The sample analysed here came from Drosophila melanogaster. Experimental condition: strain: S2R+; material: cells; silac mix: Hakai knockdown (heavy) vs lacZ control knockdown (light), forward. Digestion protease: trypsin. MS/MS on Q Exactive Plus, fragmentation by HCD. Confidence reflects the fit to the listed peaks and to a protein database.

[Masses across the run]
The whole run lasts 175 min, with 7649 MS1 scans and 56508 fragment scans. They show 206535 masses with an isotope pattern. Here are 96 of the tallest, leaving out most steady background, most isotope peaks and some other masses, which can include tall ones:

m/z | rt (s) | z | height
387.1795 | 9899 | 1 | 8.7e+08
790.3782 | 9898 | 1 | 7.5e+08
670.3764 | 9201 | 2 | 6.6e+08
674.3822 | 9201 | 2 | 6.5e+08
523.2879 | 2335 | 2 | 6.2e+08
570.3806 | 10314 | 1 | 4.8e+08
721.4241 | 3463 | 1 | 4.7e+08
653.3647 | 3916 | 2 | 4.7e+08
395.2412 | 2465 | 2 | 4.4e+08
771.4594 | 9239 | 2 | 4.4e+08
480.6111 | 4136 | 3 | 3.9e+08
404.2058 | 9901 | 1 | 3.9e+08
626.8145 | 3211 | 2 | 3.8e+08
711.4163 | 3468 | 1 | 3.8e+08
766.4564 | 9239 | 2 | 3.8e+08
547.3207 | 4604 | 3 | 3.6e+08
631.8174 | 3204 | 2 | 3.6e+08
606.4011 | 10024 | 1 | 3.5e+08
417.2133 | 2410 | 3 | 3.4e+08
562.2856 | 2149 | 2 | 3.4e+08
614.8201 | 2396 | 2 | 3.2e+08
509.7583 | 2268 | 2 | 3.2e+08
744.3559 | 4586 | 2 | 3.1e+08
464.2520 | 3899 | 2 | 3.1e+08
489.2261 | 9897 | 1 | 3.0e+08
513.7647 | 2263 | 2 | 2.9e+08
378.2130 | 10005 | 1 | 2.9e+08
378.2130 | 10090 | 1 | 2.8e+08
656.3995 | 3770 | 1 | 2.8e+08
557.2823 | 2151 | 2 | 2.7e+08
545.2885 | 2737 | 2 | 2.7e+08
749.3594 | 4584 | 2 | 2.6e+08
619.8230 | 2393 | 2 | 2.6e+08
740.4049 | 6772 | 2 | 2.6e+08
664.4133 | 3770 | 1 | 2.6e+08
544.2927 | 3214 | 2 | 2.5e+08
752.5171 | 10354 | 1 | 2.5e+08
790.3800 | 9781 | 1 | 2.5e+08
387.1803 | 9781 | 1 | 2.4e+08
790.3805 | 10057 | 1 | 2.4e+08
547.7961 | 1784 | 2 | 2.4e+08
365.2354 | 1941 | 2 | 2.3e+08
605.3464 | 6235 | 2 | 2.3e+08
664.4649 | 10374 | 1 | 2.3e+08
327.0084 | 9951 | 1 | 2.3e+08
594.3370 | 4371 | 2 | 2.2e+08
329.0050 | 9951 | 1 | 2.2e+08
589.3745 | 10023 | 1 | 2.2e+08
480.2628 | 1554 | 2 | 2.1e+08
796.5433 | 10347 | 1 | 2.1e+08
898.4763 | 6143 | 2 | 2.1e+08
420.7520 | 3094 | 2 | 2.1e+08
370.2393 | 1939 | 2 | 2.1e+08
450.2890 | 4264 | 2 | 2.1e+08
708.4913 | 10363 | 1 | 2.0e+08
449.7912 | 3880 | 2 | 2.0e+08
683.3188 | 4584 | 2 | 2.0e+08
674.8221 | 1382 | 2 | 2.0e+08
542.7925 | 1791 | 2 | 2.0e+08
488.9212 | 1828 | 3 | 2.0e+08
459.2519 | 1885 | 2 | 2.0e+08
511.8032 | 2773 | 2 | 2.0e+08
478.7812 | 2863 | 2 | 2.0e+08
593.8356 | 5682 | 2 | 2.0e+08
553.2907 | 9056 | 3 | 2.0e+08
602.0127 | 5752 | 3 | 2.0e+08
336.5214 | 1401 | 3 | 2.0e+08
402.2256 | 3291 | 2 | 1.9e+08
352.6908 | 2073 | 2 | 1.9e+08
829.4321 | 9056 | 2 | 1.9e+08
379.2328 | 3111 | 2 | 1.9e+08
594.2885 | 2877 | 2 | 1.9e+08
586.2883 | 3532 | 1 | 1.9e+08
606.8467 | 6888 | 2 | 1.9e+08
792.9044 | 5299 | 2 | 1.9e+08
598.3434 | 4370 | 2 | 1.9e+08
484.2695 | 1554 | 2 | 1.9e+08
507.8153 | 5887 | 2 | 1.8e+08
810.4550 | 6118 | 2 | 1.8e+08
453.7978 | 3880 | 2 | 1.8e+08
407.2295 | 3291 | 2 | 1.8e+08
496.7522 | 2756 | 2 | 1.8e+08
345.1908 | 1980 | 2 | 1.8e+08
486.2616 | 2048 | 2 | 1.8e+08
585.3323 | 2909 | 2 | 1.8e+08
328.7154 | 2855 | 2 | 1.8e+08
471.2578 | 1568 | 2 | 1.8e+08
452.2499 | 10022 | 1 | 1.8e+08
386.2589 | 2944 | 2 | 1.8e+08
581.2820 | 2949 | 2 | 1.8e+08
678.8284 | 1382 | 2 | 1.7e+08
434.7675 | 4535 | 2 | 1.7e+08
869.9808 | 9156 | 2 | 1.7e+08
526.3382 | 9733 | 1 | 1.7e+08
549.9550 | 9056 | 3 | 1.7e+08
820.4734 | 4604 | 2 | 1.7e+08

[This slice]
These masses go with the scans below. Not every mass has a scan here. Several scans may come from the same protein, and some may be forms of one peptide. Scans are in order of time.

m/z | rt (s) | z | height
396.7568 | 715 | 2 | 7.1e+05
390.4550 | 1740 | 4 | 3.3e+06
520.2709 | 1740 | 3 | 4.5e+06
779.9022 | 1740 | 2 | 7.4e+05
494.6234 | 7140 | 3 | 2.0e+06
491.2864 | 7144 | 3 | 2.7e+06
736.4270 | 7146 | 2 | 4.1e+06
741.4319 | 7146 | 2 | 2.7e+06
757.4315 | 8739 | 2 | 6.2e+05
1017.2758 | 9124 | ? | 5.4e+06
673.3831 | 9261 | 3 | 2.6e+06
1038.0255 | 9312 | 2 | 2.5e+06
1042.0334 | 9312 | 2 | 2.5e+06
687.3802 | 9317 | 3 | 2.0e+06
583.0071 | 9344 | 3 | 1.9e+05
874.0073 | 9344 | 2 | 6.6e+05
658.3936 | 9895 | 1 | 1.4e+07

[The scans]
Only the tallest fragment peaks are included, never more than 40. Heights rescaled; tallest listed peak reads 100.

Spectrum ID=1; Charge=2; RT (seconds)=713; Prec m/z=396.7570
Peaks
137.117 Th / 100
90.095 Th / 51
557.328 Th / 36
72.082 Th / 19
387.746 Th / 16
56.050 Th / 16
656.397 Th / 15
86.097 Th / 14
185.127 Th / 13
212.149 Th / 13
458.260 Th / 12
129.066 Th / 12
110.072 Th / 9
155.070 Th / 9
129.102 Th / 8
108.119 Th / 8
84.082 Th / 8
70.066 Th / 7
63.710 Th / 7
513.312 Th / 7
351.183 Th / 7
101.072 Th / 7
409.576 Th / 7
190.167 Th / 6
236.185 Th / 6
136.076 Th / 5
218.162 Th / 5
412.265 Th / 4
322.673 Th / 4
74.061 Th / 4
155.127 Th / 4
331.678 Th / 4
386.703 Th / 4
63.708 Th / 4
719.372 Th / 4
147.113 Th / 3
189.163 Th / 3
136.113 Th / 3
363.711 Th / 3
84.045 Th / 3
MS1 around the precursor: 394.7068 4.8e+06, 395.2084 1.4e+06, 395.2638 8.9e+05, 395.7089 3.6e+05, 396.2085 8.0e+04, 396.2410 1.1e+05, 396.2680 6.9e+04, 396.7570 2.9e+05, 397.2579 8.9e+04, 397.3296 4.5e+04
Marked peaks:
y1 185.127
y4 458.260
y5 557.328
y6 656.397
b2 236.185
imm. V 72.082
Proposed sequence: K[+8.0142]VVSVSR[+10.0083]
Certainty: 99%
Protein: Guanine nucleotide-binding protein-like 1 (Ns4, Q9VIJ9)

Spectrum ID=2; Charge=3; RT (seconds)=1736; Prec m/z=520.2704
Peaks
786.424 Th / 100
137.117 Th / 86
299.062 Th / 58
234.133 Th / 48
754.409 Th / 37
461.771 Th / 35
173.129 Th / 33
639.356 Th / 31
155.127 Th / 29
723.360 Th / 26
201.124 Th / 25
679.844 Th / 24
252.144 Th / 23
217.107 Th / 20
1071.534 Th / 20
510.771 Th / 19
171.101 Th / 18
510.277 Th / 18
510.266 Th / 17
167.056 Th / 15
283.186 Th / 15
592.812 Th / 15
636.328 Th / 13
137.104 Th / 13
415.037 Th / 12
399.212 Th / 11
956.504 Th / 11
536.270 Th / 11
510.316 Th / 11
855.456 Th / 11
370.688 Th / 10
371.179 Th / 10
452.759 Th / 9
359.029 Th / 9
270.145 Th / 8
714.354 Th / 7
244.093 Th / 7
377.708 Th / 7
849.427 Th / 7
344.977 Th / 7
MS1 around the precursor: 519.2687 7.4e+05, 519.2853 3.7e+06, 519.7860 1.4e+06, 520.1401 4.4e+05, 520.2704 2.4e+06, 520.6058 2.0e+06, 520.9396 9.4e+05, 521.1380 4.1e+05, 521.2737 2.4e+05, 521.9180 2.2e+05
Marked peaks:
y1 155.127
y6 754.409
y6^2 377.708
y7 855.456
y8 956.504
y9 1071.534
y9^2 536.270
y10^2 592.812
y11^2 636.328
y12^2 679.844
y13^2 723.360
b2 201.124
y1-H2O 137.117
y13-H2O^2 714.354
b3-H2O 270.145
a2 173.129
Proposed sequence: ISSSIDTTPHEHVK[+8.0142]
Certainty: 99%
Protein: Guanine nucleotide-binding protein-like 1 (Ns4, Q9VIJ9)

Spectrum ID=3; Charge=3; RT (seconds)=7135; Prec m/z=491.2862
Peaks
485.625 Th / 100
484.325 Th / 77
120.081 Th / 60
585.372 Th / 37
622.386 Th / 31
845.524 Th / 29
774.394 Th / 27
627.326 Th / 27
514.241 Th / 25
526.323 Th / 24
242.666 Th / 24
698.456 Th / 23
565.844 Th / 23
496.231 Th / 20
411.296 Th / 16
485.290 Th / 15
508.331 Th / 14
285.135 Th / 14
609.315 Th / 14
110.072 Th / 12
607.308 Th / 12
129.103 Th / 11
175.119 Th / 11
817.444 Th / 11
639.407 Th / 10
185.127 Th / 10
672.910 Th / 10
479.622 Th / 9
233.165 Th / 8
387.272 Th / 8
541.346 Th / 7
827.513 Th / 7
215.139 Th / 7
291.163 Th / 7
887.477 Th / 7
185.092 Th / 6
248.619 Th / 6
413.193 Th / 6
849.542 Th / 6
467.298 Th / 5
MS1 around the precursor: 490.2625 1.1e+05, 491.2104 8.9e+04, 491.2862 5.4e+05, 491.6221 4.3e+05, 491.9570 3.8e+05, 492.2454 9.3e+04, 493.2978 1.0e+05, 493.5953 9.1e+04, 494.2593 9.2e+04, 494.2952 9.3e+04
Marked peaks:
y1 175.119
y3 387.272
y4 484.325
y4^2 242.666
y5 585.372
y6 698.456
y7 845.524
b2 285.135
b3 413.193
b4 514.241
b5 627.326
b6 774.394
b7 887.477
y4-NH3 467.298
y7-H2O 827.513
b4-H2O 496.231
b4-H2O^2 248.619
b5-H2O 609.315
int TI 215.139
imm. H 110.072
imm. F 120.081
Proposed sequence: HFQTIFLTPLVR
Certainty: 99%
Protein: Guanine nucleotide-binding protein-like 1 (Ns4, Q9VIJ9)

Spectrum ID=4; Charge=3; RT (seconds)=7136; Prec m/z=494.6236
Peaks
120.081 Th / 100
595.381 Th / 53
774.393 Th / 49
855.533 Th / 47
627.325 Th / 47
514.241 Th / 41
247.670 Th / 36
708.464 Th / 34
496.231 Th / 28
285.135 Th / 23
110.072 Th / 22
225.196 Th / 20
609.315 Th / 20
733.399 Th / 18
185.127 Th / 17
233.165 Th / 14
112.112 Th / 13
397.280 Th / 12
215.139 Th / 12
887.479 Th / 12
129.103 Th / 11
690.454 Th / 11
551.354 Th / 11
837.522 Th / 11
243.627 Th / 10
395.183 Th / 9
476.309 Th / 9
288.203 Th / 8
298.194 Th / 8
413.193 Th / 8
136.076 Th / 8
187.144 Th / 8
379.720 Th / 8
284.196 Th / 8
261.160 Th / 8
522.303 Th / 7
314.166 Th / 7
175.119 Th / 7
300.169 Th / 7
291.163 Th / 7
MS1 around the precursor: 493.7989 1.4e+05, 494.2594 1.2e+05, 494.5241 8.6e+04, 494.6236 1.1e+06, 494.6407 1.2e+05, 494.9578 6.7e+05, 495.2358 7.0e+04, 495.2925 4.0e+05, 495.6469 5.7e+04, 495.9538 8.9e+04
Against scan 3, this peptide measures about 10.01 Da heavier. The peaks in common include scan 3's b2, b3, b4, b5, b6 and b7. Moved by the same mass, divided by the ion's charge: scan 3's y1 to 185.127, y3 to 397.280, y4^2 to 247.670, y5 to 595.381, y6 to 708.464.
Marked peaks:
y1 185.127
y2 284.196
y3 397.280
y4^2 247.670
y5 595.381
y5^2 298.194
y6 708.464
y7 855.533
b2 285.135
b3 413.193
b4 514.241
b5 627.325
b5^2 314.166
b6 774.393
b7 887.479
y6-H2O 690.454
y7-H2O 837.522
b3-H2O 395.183
b4-H2O 496.231
b5-H2O 609.315
int TI-CO 187.144
int TI 215.139
int IF-CO 233.165
int IF 261.160
imm. H 110.072
imm. F 120.081
Proposed sequence: HFQTIFLTPLVR[+10.0083]
Certainty: 99%
Protein: Guanine nucleotide-binding protein-like 1 (Ns4, Q9VIJ9)

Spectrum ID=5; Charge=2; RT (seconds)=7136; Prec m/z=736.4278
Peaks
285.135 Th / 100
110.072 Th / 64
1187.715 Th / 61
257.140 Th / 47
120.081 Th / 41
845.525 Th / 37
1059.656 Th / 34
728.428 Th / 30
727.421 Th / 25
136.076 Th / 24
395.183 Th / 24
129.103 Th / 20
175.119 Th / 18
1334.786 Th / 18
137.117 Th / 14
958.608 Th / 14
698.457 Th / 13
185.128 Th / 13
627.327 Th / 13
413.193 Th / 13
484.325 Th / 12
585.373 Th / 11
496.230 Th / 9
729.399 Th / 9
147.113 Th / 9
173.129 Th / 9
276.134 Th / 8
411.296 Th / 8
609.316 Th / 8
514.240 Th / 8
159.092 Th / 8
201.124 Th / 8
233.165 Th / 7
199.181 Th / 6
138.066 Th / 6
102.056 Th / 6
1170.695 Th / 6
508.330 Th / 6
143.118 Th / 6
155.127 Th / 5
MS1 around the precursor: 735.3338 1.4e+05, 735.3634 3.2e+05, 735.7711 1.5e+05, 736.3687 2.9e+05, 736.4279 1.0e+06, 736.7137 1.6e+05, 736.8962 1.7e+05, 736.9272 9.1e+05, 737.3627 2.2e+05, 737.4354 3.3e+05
The same neutral mass as scan 3, in a different charge state and at about the same time. Shared peaks include that scan's b3, b4, b5, y1, y4, y5, y6 and y7.
Marked peaks:
y1 175.119
y4 484.325
y5 585.373
y6 698.457
y7 845.525
y8 958.608
y9 1059.656
y10 1187.715
y11 1334.786
b2 285.135
b3 413.193
b4 514.240
b5 627.327
y10-NH3 1170.695
b3-H2O 395.183
b4-H2O 496.230
b5-H2O 609.316
a2 257.140
precursor-H2O^2 727.421
int FQ 276.134
imm. H 110.072
imm. F 120.081
Proposed sequence: HFQTIFLTPLVR
Certainty: 99%
Protein: Guanine nucleotide-binding protein-like 1 (Ns4, Q9VIJ9)

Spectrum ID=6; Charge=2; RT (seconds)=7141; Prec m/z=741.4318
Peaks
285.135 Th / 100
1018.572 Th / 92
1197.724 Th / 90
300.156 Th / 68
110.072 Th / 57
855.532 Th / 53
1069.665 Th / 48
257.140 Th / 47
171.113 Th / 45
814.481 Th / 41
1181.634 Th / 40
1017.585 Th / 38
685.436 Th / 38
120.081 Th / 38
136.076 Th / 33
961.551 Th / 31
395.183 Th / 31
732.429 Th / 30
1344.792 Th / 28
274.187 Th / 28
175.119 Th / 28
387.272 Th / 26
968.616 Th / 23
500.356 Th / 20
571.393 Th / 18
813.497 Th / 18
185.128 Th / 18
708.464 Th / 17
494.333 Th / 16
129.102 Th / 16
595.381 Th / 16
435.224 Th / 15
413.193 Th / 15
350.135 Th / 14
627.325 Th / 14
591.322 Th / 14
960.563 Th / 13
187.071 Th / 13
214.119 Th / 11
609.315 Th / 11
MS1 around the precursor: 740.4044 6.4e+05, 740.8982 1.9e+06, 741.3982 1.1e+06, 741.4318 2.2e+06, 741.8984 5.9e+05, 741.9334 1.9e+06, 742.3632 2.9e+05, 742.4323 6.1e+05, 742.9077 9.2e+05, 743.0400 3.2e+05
The same neutral mass as scan 4, at another charge and at about the same time. Shared peaks include scan 4's b2, b3, b5, y1, y5, y6 and y7.
Marked peaks:
y1 185.128
y4 494.333
y5 595.381
y6 708.464
y7 855.532
y8 968.616
y9 1069.665
y10 1197.724
y11 1344.792
b2 285.135
b3 413.193
b5 627.325
b3-H2O 395.183
b5-H2O 609.315
b10-NH3 1181.634
b10-NH3^2 591.322
a2 257.140
precursor-H2O^2 732.429
imm. H 110.072
imm. F 120.081
Proposed sequence: HFQTIFLTPLVR[+10.0083]
Certainty: 99%
Protein: Guanine nucleotide-binding protein-like 1 (Ns4, Q9VIJ9)

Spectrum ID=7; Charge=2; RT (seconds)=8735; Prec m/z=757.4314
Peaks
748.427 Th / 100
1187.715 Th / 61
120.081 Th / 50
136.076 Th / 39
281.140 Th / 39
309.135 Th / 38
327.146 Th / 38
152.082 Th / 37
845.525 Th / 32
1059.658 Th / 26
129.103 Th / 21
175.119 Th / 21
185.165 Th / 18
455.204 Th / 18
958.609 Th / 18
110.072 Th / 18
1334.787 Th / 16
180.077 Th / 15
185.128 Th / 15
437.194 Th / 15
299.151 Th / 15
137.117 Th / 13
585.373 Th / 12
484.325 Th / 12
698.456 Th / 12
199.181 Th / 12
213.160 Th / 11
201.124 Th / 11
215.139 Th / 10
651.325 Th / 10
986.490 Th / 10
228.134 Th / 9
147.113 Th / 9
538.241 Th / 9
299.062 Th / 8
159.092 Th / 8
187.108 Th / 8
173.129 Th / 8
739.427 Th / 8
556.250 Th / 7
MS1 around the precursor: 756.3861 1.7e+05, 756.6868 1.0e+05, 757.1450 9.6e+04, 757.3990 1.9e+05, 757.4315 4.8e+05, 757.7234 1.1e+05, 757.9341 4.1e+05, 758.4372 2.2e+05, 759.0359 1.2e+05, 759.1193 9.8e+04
Against scan 5, the neutral mass is about 42.01 Da heavier. Shared peaks include that scan's y4, y5, y6, y7, y8, y9, y10 and y11. Moved by the same mass: that scan's b2 to 327.146, b3 to 455.204, b4 to 556.250.
Marked peaks:
y1 175.119
y4 484.325
y5 585.373
y6 698.456
y7 845.525
y8 958.609
y9 1059.658
y10 1187.715
y11 1334.787
b1 180.077
b2 327.146
b3 455.204
b4 556.250
b2-H2O 309.135
b3-H2O 437.194
b4-H2O 538.241
b5-H2O 651.325
a1 152.082
a2 299.151
precursor-H2O^2 748.427
int LV-CO 185.165
int LV 213.160
int TI 215.139
imm. H 110.072
imm. F 120.081
Proposed sequence: [+42.0106]-HFQTIFLTPLVR
Certainty: 90%
Protein: Guanine nucleotide-binding protein-like 1 (Ns4, Q9VIJ9)

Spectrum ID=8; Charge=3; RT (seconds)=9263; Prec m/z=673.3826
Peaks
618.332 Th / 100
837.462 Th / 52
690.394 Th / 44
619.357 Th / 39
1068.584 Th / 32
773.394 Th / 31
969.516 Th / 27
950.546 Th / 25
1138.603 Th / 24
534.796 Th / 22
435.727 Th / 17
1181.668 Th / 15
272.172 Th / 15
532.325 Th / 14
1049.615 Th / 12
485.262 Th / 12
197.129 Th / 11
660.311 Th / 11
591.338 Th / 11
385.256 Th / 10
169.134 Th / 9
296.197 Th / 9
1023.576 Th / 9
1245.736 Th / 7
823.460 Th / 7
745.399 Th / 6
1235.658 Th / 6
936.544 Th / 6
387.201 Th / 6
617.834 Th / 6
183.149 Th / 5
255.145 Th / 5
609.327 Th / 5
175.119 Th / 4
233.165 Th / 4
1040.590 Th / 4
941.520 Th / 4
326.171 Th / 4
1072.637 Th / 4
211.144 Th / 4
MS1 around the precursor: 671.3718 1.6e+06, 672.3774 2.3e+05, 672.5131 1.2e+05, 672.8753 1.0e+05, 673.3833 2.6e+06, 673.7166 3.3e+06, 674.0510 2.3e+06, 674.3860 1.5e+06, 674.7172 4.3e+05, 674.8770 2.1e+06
Marked peaks:
y1 175.119
y2 272.172
y3 385.256
y4 532.325
y5 619.357
y6 690.394
y7 837.462
y8 950.546
y9 1049.615
y11 1245.736
b5 660.311
b6 773.394
b6^2 387.201
b7^2 435.727
b8 969.516
b8^2 485.262
b9 1068.584
b9^2 534.796
b10 1181.668
b10^2 591.338
y2-NH3 255.145
a6 745.399
a8 941.520
a9 1040.590
int PV-CO 169.134
int LP-CO 183.149
int PV 197.129
int LP 211.144
int PVV 296.197
Proposed sequence: DRYPQLPVVLFASFLPR
Certainty: 99%
Protein: Guanine nucleotide-binding protein-like 1 (Ns4, Q9VIJ9)

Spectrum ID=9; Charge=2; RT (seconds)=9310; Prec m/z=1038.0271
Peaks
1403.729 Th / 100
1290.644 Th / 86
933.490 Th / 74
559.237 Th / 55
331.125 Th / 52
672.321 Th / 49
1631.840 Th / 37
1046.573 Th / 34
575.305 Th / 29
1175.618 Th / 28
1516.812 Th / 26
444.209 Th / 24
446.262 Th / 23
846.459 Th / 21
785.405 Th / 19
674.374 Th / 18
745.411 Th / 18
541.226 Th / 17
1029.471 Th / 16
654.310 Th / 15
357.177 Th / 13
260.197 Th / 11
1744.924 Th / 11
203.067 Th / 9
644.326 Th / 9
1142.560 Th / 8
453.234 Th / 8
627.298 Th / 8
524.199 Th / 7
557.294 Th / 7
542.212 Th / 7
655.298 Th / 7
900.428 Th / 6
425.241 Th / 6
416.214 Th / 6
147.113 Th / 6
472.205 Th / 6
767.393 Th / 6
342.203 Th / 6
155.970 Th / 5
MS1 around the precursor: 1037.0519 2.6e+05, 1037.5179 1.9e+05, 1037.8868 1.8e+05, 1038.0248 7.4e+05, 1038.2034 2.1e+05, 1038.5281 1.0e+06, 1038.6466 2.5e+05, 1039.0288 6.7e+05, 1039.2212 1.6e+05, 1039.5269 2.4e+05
Marked peaks:
y1 147.113
y2 260.197
y4 446.262
y5 575.305
y6 674.374
y7 745.411
y8 846.459
y9 933.490
y10 1046.573
y11 1175.618
y12 1290.644
y13 1403.729
y14 1516.812
y15 1631.840
y16 1744.924
b2 203.067
b3 331.125
b4 444.209
b5 559.237
b6 672.321
b7 785.405
b8 900.428
b9 1029.471
b10 1142.560
y5-H2O 557.294
b5-H2O 541.226
b5-NH3 542.212
b6-H2O 654.310
b6-NH3 655.298
b7-H2O 767.393
a4 416.214
a6 644.326
int LDI 342.203
int DQL 357.177
int DQLD 472.205
Proposed sequence: SDQLDILDEISTAVEGELK
Certainty: 99%
Protein: Guanine nucleotide-binding protein-like 1 (Ns4, Q9VIJ9)

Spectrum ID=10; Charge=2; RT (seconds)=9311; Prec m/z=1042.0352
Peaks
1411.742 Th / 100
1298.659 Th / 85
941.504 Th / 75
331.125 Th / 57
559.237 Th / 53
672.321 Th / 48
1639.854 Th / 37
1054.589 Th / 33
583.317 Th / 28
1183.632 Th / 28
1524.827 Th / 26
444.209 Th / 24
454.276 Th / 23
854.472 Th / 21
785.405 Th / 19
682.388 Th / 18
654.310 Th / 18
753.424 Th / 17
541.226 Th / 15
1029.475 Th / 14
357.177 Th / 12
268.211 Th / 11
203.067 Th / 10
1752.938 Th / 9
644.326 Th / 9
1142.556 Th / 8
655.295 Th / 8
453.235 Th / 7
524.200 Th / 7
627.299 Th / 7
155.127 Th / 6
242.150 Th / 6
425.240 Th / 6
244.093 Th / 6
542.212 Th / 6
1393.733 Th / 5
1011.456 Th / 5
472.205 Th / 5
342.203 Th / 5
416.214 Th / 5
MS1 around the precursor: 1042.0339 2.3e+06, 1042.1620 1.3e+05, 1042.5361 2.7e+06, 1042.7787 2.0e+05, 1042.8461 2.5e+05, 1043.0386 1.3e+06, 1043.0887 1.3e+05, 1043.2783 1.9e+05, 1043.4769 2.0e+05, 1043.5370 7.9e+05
Compared with scan 9, the neutral mass is about 8.02 Da heavier. The peaks in common include scan 9's b2, b3, b4, b5, b6, b7, b9 and b10. Shifted by that mass: that scan's y1 to 155.127, y2 to 268.211, y4 to 454.276, y5 to 583.317, y6 to 682.388.
Marked peaks:
y1 155.127
y2 268.211
y4 454.276
y5 583.317
y6 682.388
y7 753.424
y8 854.472
y9 941.504
y10 1054.589
y11 1183.632
y12 1298.659
y13 1411.742
y14 1524.827
y15 1639.854
y16 1752.938
b2 203.067
b3 331.125
b4 444.209
b5 559.237
b6 672.321
b7 785.405
b9 1029.475
b10 1142.556
y13-H2O 1393.733
b5-H2O 541.226
b5-NH3 542.212
b6-H2O 654.310
b6-NH3 655.295
b9-H2O 1011.456
a4 416.214
a6 644.326
int QL 242.150
int DQ 244.093
int LDI 342.203
int DQL 357.177
int DQLD 472.205
Proposed sequence: SDQLDILDEISTAVEGELK[+8.0142]
Certainty: 99%
Protein: Guanine nucleotide-binding protein-like 1 (Ns4, Q9VIJ9)

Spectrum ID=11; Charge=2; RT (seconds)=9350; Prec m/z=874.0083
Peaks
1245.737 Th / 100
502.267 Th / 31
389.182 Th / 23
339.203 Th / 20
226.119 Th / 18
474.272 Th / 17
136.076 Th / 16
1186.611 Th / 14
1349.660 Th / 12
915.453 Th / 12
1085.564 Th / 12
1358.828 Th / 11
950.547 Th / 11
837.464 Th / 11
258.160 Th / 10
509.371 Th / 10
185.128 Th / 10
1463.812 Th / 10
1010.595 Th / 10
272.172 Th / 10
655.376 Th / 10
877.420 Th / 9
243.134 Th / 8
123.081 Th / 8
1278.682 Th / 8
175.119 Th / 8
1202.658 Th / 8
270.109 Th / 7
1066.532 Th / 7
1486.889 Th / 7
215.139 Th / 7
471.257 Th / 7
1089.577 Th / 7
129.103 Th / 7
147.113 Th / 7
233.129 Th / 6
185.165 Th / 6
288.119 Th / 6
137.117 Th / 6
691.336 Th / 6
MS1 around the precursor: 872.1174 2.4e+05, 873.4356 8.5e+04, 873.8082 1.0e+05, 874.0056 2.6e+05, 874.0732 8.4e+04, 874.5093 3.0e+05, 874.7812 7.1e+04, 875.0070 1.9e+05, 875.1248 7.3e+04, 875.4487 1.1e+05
Relative to scan 8, this peptide measures about 271.12 Da lighter. The peaks in common include scan 8's y1, y2, y7, y8 and y11. Moved by the same mass: scan 8's b5 to 389.182 (b3 here), b6 to 502.267 (b4 here).
Marked peaks:
y1 175.119
y2 272.172
y7 837.464
y8 950.547
y11 1245.737
y12 1358.828
y13 1486.889
b3 389.182
b4 502.267
a2 233.129
a4 474.272
int PQ 226.119
int PQL 339.203
imm. Y 136.076
Proposed sequence: YPQLPVVLFASFLPR
Certainty: 90%
Protein: Guanine nucleotide-binding protein-like 1 (Ns4, Q9VIJ9)

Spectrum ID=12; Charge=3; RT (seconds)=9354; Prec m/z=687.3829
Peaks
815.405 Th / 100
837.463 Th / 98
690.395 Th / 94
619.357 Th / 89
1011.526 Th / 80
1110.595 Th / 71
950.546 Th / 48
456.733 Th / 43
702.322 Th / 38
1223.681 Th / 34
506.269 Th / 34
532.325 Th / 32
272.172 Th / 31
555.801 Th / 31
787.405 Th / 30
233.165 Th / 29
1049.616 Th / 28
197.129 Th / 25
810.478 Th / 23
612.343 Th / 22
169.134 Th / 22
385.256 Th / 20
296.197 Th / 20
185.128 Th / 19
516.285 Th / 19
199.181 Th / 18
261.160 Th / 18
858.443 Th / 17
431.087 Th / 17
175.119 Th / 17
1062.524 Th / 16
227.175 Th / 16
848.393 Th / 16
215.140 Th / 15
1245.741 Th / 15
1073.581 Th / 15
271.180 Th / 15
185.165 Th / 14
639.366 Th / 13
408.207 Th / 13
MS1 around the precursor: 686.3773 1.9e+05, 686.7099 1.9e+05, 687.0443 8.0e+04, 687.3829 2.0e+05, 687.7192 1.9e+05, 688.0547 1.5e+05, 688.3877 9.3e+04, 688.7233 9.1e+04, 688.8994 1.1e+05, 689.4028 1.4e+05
Against scan 8, this peptide measures about 42.00 Da heavier. Recurring here: that scan's y3, y4, y5, y6, y7, y8, y9 and y11. Shifted by that mass, divided by the ion's charge: scan 8's b5 to 702.322, b6 to 815.405, b6^2 to 408.207, b7^2 to 456.733, b8 to 1011.526.
Marked peaks:
y1 175.119
y2 272.172
y3 385.256
y4 532.325
y5 619.357
y6 690.395
y7 837.463
y8 950.546
y9 1049.616
y11 1245.741
b5 702.322
b6 815.405
b6^2 408.207
b7^2 456.733
b8 1011.526
b8^2 506.269
b9 1110.595
b9^2 555.801
b10 1223.681
b10^2 612.343
int PV-CO 169.134
int PV 197.129
int LF-CO 233.165
int LF 261.160
int PVV 296.197
Proposed sequence: [+42.0106]-DRYPQLPVVLFASFLPR
Certainty: 60%
Protein: Guanine nucleotide-binding protein-like 1 (Ns4, Q9VIJ9), if the peptide is right

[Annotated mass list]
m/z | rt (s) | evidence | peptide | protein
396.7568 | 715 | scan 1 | K[+8.0142]VVSVSR[+10.0083] | Ns4
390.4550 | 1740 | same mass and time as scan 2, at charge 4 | ISSSIDTTPHEHVK[+8.0142] | Ns4
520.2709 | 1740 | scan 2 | ISSSIDTTPHEHVK[+8.0142] | Ns4
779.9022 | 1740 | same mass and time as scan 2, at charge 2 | ISSSIDTTPHEHVK[+8.0142] | Ns4
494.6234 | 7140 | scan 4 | HFQTIFLTPLVR[+10.0083] | Ns4
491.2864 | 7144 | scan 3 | HFQTIFLTPLVR | Ns4
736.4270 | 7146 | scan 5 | HFQTIFLTPLVR | Ns4
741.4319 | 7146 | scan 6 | HFQTIFLTPLVR[+10.0083] | Ns4
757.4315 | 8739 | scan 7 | [+42.0106]-HFQTIFLTPLVR | Ns4
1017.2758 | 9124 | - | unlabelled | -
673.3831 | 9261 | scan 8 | DRYPQLPVVLFASFLPR | Ns4
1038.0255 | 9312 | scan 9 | SDQLDILDEISTAVEGELK | Ns4
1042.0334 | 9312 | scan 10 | SDQLDILDEISTAVEGELK[+8.0142] | Ns4
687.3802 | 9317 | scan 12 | [+42.0106]-DRYPQLPVVLFASFLPR (uncertain) | Ns4, if the peptide is right
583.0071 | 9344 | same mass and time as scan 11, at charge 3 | YPQLPVVLFASFLPR | Ns4
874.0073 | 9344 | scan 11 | YPQLPVVLFASFLPR | Ns4
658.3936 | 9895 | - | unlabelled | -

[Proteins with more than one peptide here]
- Scans 1, 2, 3, 4, 5, 6, 7, 8, 9, 10 and 11: 6 peptides of Guanine nucleotide-binding protein-like 1 (Ns4, Q9VIJ9). These scans cover residues 230-246, 295-327, 356-362 and 369-380 of its 575 residues. Scan 12 may belong here too.